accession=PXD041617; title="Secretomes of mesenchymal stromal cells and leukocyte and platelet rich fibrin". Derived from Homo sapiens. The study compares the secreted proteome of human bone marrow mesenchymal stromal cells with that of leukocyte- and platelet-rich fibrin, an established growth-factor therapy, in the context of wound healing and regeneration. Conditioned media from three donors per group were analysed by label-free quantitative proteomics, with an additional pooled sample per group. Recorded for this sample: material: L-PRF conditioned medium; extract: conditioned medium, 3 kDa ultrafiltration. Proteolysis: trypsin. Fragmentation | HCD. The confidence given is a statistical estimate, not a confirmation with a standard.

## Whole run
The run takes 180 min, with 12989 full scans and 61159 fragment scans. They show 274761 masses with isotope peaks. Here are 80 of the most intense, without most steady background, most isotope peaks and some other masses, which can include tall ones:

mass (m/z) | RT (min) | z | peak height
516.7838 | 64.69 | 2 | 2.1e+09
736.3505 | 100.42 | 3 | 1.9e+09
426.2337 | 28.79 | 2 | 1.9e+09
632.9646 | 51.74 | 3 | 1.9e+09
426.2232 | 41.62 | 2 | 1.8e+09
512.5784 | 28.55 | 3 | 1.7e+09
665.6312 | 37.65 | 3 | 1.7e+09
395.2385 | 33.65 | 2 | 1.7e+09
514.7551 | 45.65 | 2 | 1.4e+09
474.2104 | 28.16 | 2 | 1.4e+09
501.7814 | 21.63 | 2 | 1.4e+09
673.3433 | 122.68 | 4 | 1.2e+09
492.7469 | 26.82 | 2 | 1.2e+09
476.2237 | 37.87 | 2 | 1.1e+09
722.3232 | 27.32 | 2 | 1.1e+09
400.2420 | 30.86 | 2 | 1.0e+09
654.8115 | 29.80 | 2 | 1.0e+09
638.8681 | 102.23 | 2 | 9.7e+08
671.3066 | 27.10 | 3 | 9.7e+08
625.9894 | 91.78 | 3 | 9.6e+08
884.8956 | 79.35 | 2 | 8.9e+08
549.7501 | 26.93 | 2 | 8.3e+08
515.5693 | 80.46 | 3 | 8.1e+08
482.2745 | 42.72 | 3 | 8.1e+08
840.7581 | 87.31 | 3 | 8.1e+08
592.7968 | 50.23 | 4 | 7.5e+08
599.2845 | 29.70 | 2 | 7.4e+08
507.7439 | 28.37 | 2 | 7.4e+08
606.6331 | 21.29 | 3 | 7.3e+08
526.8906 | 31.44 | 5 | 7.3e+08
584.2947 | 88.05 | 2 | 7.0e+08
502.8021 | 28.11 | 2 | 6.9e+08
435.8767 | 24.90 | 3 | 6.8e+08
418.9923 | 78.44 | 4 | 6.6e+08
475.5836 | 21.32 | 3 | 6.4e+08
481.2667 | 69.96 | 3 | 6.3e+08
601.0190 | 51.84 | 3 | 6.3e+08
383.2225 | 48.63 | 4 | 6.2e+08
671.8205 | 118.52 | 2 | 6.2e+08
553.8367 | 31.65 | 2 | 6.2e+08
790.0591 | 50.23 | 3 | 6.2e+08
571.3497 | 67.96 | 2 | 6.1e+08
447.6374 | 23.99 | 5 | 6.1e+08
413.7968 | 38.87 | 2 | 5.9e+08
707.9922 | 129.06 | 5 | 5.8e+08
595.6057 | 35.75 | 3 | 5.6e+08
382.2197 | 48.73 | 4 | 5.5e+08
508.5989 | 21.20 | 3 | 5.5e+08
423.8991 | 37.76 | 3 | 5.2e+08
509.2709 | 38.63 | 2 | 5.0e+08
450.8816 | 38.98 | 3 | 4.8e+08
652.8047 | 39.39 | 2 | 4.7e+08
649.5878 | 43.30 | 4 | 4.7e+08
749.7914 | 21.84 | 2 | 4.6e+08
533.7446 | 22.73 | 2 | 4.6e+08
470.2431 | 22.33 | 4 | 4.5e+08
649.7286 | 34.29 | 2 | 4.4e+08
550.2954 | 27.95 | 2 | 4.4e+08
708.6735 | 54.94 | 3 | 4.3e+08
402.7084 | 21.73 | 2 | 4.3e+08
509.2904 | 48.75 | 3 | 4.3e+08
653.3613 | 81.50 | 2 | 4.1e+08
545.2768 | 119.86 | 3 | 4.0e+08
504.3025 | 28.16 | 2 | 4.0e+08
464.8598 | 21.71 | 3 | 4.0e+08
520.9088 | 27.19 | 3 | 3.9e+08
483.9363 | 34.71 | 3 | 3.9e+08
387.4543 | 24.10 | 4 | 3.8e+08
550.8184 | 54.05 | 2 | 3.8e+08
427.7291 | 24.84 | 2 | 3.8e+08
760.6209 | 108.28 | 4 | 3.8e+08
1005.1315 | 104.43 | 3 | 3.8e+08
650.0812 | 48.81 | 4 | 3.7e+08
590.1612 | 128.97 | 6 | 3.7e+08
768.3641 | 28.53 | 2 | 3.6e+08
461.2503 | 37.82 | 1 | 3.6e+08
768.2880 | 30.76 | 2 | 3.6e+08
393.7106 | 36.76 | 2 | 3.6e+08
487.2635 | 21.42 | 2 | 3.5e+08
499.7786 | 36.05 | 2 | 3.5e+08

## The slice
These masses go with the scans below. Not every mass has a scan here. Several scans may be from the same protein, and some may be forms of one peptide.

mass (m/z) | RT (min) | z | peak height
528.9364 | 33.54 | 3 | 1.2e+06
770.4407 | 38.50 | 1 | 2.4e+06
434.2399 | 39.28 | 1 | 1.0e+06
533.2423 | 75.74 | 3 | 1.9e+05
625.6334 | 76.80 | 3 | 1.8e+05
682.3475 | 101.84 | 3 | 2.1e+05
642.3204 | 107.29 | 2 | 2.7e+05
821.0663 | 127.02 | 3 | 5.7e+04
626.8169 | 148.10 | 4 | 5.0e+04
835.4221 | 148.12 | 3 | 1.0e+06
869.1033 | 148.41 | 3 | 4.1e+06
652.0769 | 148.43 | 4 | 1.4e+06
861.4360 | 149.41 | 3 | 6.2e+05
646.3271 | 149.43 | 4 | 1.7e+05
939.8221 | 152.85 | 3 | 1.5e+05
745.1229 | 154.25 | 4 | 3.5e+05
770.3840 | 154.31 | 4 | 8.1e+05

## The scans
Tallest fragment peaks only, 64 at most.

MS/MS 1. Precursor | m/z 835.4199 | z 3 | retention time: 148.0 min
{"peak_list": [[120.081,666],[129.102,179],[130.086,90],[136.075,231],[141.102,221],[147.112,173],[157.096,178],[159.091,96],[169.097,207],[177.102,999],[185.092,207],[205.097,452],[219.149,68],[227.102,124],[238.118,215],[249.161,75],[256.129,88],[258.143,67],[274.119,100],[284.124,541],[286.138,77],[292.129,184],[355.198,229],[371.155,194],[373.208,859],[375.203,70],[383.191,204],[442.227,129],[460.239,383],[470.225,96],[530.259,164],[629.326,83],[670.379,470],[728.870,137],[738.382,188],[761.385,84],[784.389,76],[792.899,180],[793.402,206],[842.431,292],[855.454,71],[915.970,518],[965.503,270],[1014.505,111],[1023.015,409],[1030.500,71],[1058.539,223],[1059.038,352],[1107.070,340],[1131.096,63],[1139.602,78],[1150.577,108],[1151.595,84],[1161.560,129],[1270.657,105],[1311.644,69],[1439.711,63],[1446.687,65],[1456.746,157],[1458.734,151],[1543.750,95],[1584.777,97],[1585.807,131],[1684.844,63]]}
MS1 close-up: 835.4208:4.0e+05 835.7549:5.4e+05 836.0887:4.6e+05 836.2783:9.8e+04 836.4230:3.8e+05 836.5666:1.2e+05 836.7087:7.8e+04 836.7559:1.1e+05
Call: GFSPADVFVQWMQRGQPLSPEK 99%
Peak annotations:
120.081 → immonium F
129.102 → y1-H2O
130.086 → y1-NH3
141.102 → int PA-CO
147.112 → y1
157.096 → int SP-CO
159.091 → immonium W
169.097 → int PA
177.102 → a2
185.092 → int SP
205.097 → b2
227.102 → int PE
238.118 → int SPA-H2O
256.129 → int SPA
258.143 → y2-H2O
274.119 → b3-H2O
284.124 → int PAD
286.138 → int ADV
292.129 → b3
355.198 → y3-H2O
371.155 → int SPAD
373.208 → y3
375.203 → int FVQ
383.191 → int PADV
442.227 → y4-H2O
460.239 → y4
530.259 → int PADVF
629.326 → int PADVFV
670.379 → y6
728.870 → y12++
738.382 → y19+++
784.389 → y13-NH3++
792.899 → y13++
793.402 → y13++ iso1
842.431 → y14++
855.454 → y8
915.970 → y15++
965.503 → y16++
1014.505 → b18-NH3++
1023.015 → b18++
1030.500 → b10-H2O
1058.539 → y18++
1059.038 → y18++ iso1
1107.070 → y19++
1139.602 → y10
1150.577 → y20++
1270.657 → y11
1439.711 → y12-NH3
1456.746 → y12
1584.777 → y13

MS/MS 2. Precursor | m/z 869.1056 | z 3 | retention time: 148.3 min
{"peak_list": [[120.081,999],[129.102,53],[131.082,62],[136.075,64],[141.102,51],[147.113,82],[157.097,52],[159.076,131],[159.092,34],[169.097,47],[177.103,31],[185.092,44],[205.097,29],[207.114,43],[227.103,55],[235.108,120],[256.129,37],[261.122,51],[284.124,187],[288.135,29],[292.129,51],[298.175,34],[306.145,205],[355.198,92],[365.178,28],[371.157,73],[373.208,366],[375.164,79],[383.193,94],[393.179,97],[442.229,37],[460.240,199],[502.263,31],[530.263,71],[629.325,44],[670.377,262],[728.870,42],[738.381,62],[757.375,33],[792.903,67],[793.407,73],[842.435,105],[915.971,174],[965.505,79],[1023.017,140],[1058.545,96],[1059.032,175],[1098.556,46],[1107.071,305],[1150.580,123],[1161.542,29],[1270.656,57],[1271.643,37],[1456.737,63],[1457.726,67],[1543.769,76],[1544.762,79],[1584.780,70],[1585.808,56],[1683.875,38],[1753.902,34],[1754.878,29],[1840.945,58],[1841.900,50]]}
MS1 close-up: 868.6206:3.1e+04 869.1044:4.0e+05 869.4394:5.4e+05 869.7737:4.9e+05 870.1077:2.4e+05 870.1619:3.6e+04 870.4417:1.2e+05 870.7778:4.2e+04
Against scan 1, the neutral mass is about 101.06 Da heavier. Shared peaks include scan 1's y12++, y13++, y14++, y15++, y16++, y18++, y19++ and y20++. Shifted by that mass: that scan's b3 to 393.179 (b4 here).
Call: TGFSPADVFVQWMQRGQPLSPEK 99%
Peak annotations:
120.081 → immonium F
129.102 → y1-H2O
131.082 → a2
141.102 → int PA-CO
147.113 → y1
157.097 → int SP-CO
159.076 → b2
159.092 → immonium W
169.097 → int PA
177.103 → int GF-CO
185.092 → int SP
205.097 → int GF
207.114 → int FS-CO
227.103 → int PE
235.108 → int FS
256.129 → int SPA
284.124 → int PAD
288.135 → b3-H2O
292.129 → int GFS
298.175 → int PLS
306.145 → b3
355.198 → y3-H2O
371.157 → int SPAD
373.208 → y3
375.164 → b4-H2O
383.193 → int PADV
393.179 → b4
442.229 → y4-H2O
460.240 → y4
530.263 → int PADVF
670.377 → y6
728.870 → y12++
792.903 → y13++
793.407 → y13++ iso1
842.435 → y14++
915.971 → y15++
965.505 → y16++
1023.017 → y17++
1058.545 → y18++
1098.556 → y19-NH3++
1107.071 → y19++
1150.580 → y20++
1270.656 → y11
1456.737 → y12
1683.875 → y14

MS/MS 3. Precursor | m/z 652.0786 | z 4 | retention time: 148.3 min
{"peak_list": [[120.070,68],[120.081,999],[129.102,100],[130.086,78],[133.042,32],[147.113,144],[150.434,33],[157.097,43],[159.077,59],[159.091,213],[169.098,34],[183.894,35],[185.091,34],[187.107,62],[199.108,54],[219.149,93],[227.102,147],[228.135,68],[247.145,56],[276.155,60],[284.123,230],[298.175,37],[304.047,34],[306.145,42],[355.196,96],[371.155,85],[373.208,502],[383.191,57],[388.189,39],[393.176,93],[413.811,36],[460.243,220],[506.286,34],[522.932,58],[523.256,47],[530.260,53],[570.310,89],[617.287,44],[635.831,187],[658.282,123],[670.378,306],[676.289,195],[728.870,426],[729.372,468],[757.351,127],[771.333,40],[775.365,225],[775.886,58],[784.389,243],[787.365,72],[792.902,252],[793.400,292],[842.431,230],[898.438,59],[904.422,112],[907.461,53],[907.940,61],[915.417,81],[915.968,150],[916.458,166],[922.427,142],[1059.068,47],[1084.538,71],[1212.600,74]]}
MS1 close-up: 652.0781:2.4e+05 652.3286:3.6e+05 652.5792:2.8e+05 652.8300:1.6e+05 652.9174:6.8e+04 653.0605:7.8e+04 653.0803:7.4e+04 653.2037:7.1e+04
The same neutral mass as scan 2, at another charge and at about the same time. The peaks in common include that scan's y1, y3, y4, y6, y12++, y13++, y14++ and y15++.
Call: TGFSPADVFVQWMQRGQPLSPEK 99%
Peak annotations:
120.081 → immonium F
129.102 → y1-H2O
130.086 → y1-NH3
147.113 → y1
157.097 → int SP-CO
159.077 → b2
159.091 → immonium W
169.098 → int PA
185.091 → int SP
187.107 → y3++
199.108 → int PE-CO
219.149 → int VF-CO
227.102 → int PE
228.135 → int VQ
247.145 → int VF
276.155 → y2
284.123 → int PAD
298.175 → int PLS
306.145 → b3
355.196 → y3-H2O
371.155 → int SPAD
373.208 → y3
383.191 → int PADV
393.176 → b4
460.243 → y4
506.286 → y9++
530.260 → int PADVF
570.310 → y10++
635.831 → y11++
658.282 → b7-H2O
670.378 → y6
676.289 → b7
728.870 → y12++
729.372 → y12++ iso1
757.351 → b8-H2O
775.365 → b8
784.389 → y13-NH3++
792.902 → y13++
793.400 → y13++ iso1
842.431 → y14++
904.422 → b16++
907.461 → y15-NH3++
915.968 → y15++
922.427 → b9

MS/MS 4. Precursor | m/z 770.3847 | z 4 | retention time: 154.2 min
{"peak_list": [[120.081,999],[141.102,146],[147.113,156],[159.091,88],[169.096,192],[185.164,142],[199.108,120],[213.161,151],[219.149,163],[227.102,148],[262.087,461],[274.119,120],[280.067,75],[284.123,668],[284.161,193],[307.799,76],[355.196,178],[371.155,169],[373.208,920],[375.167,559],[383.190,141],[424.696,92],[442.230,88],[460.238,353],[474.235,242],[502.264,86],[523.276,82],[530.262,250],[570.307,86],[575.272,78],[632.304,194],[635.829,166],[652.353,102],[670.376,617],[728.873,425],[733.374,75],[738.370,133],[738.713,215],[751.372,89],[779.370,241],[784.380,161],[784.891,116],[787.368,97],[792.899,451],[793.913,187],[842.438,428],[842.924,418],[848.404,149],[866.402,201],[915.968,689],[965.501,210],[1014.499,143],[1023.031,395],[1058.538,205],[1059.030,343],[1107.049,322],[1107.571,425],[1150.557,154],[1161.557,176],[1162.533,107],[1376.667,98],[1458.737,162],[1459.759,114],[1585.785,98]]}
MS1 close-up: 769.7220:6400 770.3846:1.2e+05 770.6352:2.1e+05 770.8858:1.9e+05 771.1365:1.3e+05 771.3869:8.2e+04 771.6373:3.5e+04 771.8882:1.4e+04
Relative to scan 2, this peptide measures about 473.21 Da heavier. Shared peaks include scan 2's y13++, y14++, y15++, y16++, y17++, y18++, y19++ and y20++. Shifted by that mass: scan 2's b2 to 632.304 (b6 here), b3 to 779.370 (b7 here), b4 to 866.402 (b8 here).
Call: TC[+57.0215]LVTGFSPADVFVQWMQRGQPLSPEK 99%
Peak annotations:
120.081 → immonium F
141.102 → int PA-CO
147.113 → y1
159.091 → immonium W
169.096 → int PA
185.164 → int LV-CO
199.108 → int PE-CO
213.161 → int LV
227.102 → int PE
262.087 → b2
274.119 → int C[+57.0215]L
284.123 → int PAD
355.196 → y3-H2O
371.155 → int SPAD
373.208 → y3
375.167 → b3
383.190 → int PADV
442.230 → y4-H2O
460.238 → y4
474.235 → b4
530.262 → int PADVF
570.307 → y10++
632.304 → b6
635.829 → y11++
670.376 → y6
728.873 → y12++
738.370 → y19+++
779.370 → b7
784.380 → y13-NH3++
792.899 → y13++
842.438 → y14++
848.404 → b8-H2O
866.402 → b8
915.968 → y15++
965.501 → y16++
1014.499 → y17-NH3++
1023.031 → y17++
1058.538 → y18++
1059.030 → y18++ iso1
1107.049 → y19++
1150.557 → y20++

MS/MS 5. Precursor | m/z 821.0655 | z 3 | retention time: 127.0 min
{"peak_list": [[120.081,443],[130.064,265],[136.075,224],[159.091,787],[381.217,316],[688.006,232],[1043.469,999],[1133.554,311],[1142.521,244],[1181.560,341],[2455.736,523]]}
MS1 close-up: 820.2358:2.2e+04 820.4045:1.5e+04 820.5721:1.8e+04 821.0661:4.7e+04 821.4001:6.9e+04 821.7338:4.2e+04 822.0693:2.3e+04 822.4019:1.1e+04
Call: VPYIFRDNQWVGFDDVESFK 90%
Peak annotations:
120.081 → immonium F
136.075 → immonium Y
159.091 → immonium W
381.217 → y3
1043.469 → y9
1133.554 → b9
1142.521 → y10
1181.560 → y19++

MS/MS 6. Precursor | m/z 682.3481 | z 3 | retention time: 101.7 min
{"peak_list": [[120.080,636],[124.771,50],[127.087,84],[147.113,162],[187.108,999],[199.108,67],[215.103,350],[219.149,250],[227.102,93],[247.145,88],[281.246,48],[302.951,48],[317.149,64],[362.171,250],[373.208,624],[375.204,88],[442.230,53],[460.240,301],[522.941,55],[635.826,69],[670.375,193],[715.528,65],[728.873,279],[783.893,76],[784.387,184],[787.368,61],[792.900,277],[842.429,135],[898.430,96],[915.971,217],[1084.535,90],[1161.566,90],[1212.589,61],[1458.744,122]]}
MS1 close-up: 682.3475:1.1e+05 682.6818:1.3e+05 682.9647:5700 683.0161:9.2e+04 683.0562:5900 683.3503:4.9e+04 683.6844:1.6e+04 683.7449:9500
Against scan 1, this peptide measures about 459.22 Da lighter. Recurring here: that scan's y1, y3, y4, y6, y12++, y13++, y14++ and y15++.
Call: DVFVQWMQRGQPLSPEK 99%
Peak annotations:
120.080 → immonium F
147.113 → y1
187.108 → y3++
199.108 → int PE-CO
215.103 → b2
219.149 → int VF-CO
227.102 → int PE
247.145 → int VF
362.171 → b3
373.208 → y3
375.204 → int FVQ
442.230 → y4-H2O
460.240 → y4
635.826 → y11++
670.375 → y6
728.873 → y12++
783.893 → y13-H2O++
784.387 → b13-H2O++
792.900 → y13++
842.429 → y14++
915.971 → y15++

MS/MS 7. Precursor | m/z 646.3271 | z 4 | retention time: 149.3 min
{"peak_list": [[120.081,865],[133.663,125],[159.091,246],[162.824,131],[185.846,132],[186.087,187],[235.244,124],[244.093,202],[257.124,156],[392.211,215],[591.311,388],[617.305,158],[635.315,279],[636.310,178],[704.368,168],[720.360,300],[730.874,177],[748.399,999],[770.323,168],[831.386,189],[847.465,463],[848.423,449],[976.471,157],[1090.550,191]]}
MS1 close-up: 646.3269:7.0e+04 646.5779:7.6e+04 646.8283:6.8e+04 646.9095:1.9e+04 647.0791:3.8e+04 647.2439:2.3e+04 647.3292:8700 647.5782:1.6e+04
Call: ERFTTLVQDLANAFQQEAQTSGK 90%
Peak annotations:
120.081 → immonium F
186.087 → int AN
244.093 → int QD
257.124 → int QQ
392.211 → y4
591.311 → y6
617.305 → b5-H2O
635.315 → b5
720.360 → y7
748.399 → b6
831.386 → y8-NH3
847.465 → b7
848.423 → y8
976.471 → y9
1090.550 → b9

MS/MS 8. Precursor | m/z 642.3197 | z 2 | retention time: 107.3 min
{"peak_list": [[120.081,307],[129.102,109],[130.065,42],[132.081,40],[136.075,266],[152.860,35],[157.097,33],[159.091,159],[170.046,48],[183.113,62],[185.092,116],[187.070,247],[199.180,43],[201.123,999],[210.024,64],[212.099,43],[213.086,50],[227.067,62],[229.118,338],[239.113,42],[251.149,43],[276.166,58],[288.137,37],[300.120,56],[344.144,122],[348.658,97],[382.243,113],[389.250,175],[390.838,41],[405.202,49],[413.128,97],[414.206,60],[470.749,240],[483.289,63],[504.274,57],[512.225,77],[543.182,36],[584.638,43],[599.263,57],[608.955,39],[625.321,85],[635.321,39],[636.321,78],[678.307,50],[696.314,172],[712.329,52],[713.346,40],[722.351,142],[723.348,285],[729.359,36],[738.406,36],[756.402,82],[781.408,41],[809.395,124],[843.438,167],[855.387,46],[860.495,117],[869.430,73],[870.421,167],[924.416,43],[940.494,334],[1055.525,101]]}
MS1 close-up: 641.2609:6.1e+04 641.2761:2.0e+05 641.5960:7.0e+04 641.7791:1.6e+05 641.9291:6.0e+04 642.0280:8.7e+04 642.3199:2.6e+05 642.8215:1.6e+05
Call: DLDPSLC[+57.0215]THLI 99%
Peak annotations:
201.123 → a2
229.118 → b2
300.120 → int DPS
344.144 → b3
382.243 → y3
470.749 → y8++
483.289 → y4
512.225 → int LC[+57.0215]TH
625.321 → y5-H2O
696.314 → int PSLC[+57.0215]TH
738.406 → y6-H2O
756.402 → y6
843.438 → y7
940.494 → y8
1055.525 → y9

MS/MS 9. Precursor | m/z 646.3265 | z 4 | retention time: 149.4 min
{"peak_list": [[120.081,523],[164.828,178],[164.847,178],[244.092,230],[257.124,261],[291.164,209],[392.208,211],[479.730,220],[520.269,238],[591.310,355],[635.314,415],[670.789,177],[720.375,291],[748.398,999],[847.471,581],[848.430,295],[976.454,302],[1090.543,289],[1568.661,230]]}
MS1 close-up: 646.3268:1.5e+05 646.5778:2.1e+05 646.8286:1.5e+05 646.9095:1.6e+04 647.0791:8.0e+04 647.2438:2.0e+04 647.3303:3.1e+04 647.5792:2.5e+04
Same precursor as scan 7 and at about the same time. Recurring here: scan 7's b5, b6, b7, b9, y4, y6 and y9.
Call: ERFTTLVQDLANAFQQEAQTSGK 90%
Peak annotations:
120.081 → immonium F
244.092 → int QD
257.124 → int QQ
291.164 → y3
392.208 → y4
479.730 → y9-H2O++
520.269 → y5
591.310 → y6
635.314 → b5
748.398 → b6
847.471 → b7
976.454 → y9
1090.543 → b9

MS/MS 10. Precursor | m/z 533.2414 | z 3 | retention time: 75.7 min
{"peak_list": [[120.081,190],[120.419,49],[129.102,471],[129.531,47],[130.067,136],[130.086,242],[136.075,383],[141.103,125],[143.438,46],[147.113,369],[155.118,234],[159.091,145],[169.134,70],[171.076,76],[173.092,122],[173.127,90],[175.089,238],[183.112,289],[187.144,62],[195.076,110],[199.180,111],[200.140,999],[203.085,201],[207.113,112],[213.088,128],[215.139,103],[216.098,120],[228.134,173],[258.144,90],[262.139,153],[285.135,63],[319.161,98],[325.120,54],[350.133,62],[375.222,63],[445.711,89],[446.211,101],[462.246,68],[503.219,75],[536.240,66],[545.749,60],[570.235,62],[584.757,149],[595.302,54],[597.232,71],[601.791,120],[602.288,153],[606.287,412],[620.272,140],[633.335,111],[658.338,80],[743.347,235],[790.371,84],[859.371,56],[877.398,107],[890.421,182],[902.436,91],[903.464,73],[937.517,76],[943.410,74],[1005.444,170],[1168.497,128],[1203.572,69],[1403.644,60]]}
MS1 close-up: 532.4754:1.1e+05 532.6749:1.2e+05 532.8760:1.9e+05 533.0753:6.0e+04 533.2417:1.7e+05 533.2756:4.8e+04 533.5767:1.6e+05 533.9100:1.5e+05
Call: NLMAYDFHGSWEK 99%
Peak annotations:
120.081 → immonium F
129.102 → y1-H2O
130.067 → y2-NH3++
130.086 → y1-NH3
136.075 → immonium Y
147.113 → y1
159.091 → immonium W
175.089 → int MA-CO
200.140 → a2
203.085 → int MA
228.134 → b2
258.144 → y2-H2O
285.135 → int FH
350.133 → int AYD
445.711 → y7++
446.211 → y7++ iso1
503.219 → y8++
584.757 → y9++
606.287 → y5
620.272 → y10++
743.347 → y6
890.421 → y7
1005.444 → y8
1168.497 → y9

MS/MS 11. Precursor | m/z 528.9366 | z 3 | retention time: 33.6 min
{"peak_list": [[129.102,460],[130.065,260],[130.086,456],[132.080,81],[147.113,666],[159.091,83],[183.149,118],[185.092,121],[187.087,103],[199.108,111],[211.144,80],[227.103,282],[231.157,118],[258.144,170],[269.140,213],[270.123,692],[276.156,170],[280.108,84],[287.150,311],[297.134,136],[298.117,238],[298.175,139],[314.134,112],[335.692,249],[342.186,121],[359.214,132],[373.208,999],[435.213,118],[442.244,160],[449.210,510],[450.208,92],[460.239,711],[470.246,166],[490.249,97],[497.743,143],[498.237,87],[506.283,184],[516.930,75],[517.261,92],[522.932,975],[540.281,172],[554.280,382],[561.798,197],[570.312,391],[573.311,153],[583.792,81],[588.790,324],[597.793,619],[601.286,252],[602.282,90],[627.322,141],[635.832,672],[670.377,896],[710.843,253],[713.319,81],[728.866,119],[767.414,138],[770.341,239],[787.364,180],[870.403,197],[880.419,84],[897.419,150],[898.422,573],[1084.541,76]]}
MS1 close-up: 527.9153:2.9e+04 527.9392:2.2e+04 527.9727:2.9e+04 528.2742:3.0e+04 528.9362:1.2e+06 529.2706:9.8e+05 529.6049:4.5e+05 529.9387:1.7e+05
Compared with scan 6, this peptide measures about 460.23 Da lighter. Shared peaks include that scan's y1, y3, y4, y6, y11++ and y12++.
Call: QWMQRGQPLSPEK 99%
Peak annotations:
129.102 → y1-H2O
130.086 → y1-NH3
147.113 → y1
159.091 → immonium W
183.149 → int PL-CO
185.092 → int SP
199.108 → int PE-CO
211.144 → int PL
227.103 → int PE
258.144 → y2-H2O
276.156 → y2
287.150 → a2
297.134 → b2-H2O
298.117 → b2-NH3
298.175 → int PLS
314.134 → int SPE
335.692 → y6++
342.186 → int QRG
373.208 → y3
449.210 → b7-H2O++
460.239 → y4
470.246 → int QRGQ
506.283 → y9++
522.932 → prec-H2O+++
554.280 → b9-H2O++
561.798 → y10-NH3++
570.312 → y10++
597.793 → b10-H2O++
627.322 → y11-NH3++
635.832 → y11++
670.377 → y6
710.843 → b12-H2O++
713.319 → b5-NH3
728.866 → y12++
770.341 → b6-NH3
787.364 → b6
897.419 → b7-H2O

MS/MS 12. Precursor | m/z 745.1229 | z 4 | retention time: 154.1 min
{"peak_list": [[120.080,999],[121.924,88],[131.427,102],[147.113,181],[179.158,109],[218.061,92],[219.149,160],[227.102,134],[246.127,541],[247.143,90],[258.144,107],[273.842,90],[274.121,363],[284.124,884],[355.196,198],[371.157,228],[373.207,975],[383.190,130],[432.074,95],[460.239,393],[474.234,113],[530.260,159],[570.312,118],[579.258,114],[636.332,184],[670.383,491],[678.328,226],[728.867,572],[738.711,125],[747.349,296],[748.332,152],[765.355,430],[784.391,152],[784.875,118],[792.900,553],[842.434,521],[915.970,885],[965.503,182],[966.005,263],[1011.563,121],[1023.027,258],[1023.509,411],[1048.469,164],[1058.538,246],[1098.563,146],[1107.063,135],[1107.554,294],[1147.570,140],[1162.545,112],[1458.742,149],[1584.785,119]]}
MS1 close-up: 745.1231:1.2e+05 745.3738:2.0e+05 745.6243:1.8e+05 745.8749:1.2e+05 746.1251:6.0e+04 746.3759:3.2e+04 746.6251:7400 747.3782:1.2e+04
Relative to scan 4, this peptide measures about 101.05 Da lighter. The peaks in common include that scan's y12++, y13++, y14++, y15++, y16++, y17++, y18++ and y19++. Moved by the same mass: scan 4's b3 to 274.121 (b2 here), b7 to 678.328 (b6 here), b8 to 765.355 (b7 here).
Call: C[+57.0215]LVTGFSPADVFVQWMQRGQPLSPEK 99%
Peak annotations:
120.080 → immonium F
147.113 → y1
219.149 → int VF-CO
227.102 → int PE
246.127 → a2
247.143 → int VF
258.144 → y2-H2O
274.121 → b2
284.124 → int PAD
355.196 → y3-H2O
371.157 → int SPAD
373.207 → y3
383.190 → int PADV
460.239 → y4
474.234 → b4
530.260 → int PADVF
570.312 → y10++
670.383 → y6
678.328 → b6
728.867 → y12++
747.349 → b7-H2O
765.355 → b7
784.391 → y13-NH3++
792.900 → y13++
842.434 → y14++
915.970 → y15++
965.503 → y16++
966.005 → y16++ iso1
1011.563 → y9
1023.027 → y17++
1048.469 → b10
1058.538 → y18++
1098.563 → y19-NH3++
1107.063 → y19++
1584.785 → y13

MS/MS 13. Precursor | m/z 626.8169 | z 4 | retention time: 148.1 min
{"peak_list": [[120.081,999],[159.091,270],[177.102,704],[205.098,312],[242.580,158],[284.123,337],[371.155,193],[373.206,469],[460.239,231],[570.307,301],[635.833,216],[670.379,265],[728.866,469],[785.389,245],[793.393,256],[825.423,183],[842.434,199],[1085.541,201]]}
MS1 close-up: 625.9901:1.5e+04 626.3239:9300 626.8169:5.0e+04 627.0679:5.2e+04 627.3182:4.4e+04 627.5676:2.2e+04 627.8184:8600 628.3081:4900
The same neutral mass as scan 1, in a different charge state and at about the same time. Shared peaks include scan 1's b2, y3, y4, y6, y12++ and y14++.
Call: GFSPADVFVQWMQRGQPLSPEK 90%
Peak annotations:
120.081 → immonium F
159.091 → immonium W
177.102 → a2
205.098 → b2
284.123 → int PAD
371.155 → int SPAD
373.206 → y3
460.239 → y4
570.307 → y10++
635.833 → y11++
670.379 → y6
728.866 → y12++
842.434 → y14++

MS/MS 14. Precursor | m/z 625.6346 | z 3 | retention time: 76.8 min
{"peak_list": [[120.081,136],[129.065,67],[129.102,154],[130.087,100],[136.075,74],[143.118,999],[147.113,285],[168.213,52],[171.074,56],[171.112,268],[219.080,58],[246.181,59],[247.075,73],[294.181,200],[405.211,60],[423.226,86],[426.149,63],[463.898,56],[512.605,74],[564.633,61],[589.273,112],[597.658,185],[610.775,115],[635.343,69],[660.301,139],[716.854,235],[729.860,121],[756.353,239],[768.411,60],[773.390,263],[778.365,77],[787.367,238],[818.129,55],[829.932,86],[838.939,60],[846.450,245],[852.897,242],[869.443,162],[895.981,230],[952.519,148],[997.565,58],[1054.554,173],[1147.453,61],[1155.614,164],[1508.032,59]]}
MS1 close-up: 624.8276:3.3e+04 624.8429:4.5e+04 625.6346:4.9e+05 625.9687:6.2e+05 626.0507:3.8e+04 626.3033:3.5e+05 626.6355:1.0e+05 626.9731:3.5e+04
Call: AVMDSDTTGKLGFEEFK 99%
Peak annotations:
120.081 → immonium F
129.102 → y1-H2O
130.087 → y1-NH3
143.118 → a2
147.113 → y1
171.112 → b2
219.080 → int MD-CO
247.075 → int MD
294.181 → y2
405.211 → y3-H2O
423.226 → y3
729.860 → y13++
756.353 → y6
778.365 → y14-H2O++
787.367 → y14++
852.897 → y15++
869.443 → y7
1054.554 → y9
1155.614 → y10

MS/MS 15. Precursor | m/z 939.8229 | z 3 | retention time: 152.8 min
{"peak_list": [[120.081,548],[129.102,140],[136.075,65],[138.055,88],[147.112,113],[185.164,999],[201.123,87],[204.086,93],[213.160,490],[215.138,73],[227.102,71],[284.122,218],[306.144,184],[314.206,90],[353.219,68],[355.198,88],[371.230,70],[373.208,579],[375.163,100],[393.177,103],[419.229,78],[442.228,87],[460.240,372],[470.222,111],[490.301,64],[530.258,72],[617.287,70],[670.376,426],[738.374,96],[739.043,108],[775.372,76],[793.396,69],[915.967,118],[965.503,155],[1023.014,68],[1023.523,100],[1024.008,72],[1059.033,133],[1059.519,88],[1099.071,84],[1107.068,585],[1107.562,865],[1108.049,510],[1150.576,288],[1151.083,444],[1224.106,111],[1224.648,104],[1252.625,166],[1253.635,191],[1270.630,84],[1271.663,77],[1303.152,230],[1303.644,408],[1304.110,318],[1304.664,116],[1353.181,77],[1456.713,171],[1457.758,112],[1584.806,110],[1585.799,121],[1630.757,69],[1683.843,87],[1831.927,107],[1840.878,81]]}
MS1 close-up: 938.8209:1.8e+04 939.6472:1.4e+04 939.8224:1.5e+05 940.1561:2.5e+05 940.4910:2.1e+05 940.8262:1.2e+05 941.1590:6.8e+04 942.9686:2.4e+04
Against scan 12, this peptide measures about 160.02 Da lighter. The peaks in common include that scan's y3, y4, y6, y13, y15++, y16++, y17++ and y19++.
Call: LVTGFSPADVFVQWMQRGQPLSPEK 99%
Peak annotations:
120.081 → immonium F
129.102 → y1-H2O
147.112 → y1
185.164 → a2
201.123 → int VT
213.160 → b2
227.102 → int PE
284.122 → int PAD
306.144 → int TGF
314.206 → b3
353.219 → b4-H2O
355.198 → y3-H2O
371.230 → b4
373.208 → y3
393.177 → int TGFS
419.229 → y8-H2O++
442.228 → y4-H2O
460.240 → y4
530.258 → int PADVF
670.376 → y6
915.967 → y15++
965.503 → y16++
1023.014 → y17++
1023.523 → y17++ iso1
1107.068 → y19++
1107.562 → y19++ iso1
1150.576 → y20++
1151.083 → y20++ iso1
1224.106 → y21++
1252.625 → y22++
1253.635 → y11-NH3
1271.663 → b23++
1303.152 → y23++
1303.644 → y23++ iso1
1456.713 → y12
1584.806 → y13
1585.799 → y13 iso1
1683.843 → y14

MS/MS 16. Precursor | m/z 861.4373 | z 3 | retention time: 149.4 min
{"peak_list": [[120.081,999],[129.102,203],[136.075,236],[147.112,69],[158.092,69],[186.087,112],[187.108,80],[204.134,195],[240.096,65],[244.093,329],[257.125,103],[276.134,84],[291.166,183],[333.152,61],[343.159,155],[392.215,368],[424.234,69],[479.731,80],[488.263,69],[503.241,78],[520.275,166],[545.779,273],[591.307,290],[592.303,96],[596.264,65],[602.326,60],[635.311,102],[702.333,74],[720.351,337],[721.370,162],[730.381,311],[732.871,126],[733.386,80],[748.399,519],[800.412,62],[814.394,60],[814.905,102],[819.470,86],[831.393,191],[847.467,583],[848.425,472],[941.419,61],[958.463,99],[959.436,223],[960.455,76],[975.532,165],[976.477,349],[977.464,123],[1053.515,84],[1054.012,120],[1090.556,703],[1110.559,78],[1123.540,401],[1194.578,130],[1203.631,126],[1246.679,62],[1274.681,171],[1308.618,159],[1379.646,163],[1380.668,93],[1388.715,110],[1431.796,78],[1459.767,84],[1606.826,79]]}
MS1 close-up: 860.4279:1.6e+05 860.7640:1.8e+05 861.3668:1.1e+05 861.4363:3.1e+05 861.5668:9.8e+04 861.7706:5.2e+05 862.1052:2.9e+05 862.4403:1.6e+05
Same neutral mass as scan 7, in a different charge state and at about the same time. Recurring here: that scan's b6, b7, b9, y4, y6, y7, y8 and y9.
Call: ERFTTLVQDLANAFQQEAQTSGK 99%
Peak annotations:
120.081 → immonium F
129.102 → y1-H2O
147.112 → y1
158.092 → int AN-CO
186.087 → int AN
187.108 → y2-NH3
204.134 → y2
244.093 → int QD
257.125 → int QQ
276.134 → int FQ
291.166 → y3
343.159 → int VQD
392.215 → y4
424.234 → b7++
479.731 → y9-H2O++
488.263 → b8++
503.241 → y5-NH3
520.275 → y5
545.779 → b9++
591.307 → y6
602.326 → b10++
635.311 → b5
702.333 → y7-H2O
720.351 → y7
721.370 → b13-H2O++
730.381 → b13++
748.399 → b6
819.470 → a7
831.393 → y8-NH3
847.467 → b7
848.425 → y8
958.463 → y9-H2O
959.436 → y9-NH3
975.532 → b8
976.477 → y9
1090.556 → b9
1123.540 → y10
1194.578 → y11
1203.631 → b10
1246.679 → a11
1274.681 → b11
1308.618 → y12
1379.646 → y13
1388.715 → b12
1459.767 → b13
1606.826 → b14

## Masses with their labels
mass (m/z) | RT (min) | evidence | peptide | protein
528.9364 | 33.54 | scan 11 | QWMQRGQPLSPEK | IGHM
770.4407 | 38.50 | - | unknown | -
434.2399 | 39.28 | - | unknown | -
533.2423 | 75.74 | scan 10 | NLMAYDFHGSWEK | CHIT1
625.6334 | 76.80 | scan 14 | AVMDSDTTGKLGFEEFK | CAPNS1
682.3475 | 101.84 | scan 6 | DVFVQWMQRGQPLSPEK | IGHM
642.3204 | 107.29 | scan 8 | DLDPSLC[+57.0215]THLI | CHIT1
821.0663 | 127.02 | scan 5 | VPYIFRDNQWVGFDDVESFK | CHIT1
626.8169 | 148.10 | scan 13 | GFSPADVFVQWMQRGQPLSPEK | IGHM
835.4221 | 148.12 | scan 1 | GFSPADVFVQWMQRGQPLSPEK | IGHM
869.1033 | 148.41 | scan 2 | TGFSPADVFVQWMQRGQPLSPEK | IGHM
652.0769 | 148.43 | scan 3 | TGFSPADVFVQWMQRGQPLSPEK | IGHM
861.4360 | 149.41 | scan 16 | ERFTTLVQDLANAFQQEAQTSGK | CHIT1
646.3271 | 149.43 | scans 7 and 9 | ERFTTLVQDLANAFQQEAQTSGK | CHIT1
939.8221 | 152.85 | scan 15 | LVTGFSPADVFVQWMQRGQPLSPEK | IGHM
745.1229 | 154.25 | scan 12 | C[+57.0215]LVTGFSPADVFVQWMQRGQPLSPEK | IGHM
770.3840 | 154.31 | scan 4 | TC[+57.0215]LVTGFSPADVFVQWMQRGQPLSPEK | IGHM

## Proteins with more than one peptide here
- Scans 1, 2, 3, 4, 6, 11, 12, 13 and 15: 7 peptides of Immunoglobulin heavy constant mu (IGHM, P01871). These scans cover residues 350-376 of its 474 residues.
- Scans 5, 7, 8, 9, 10 and 16: 4 peptides of Chitotriosidase-1 (CHIT1, Q13231). These scans cover residues 45-55, 153-175, 208-220 and 322-341 of its 466 residues.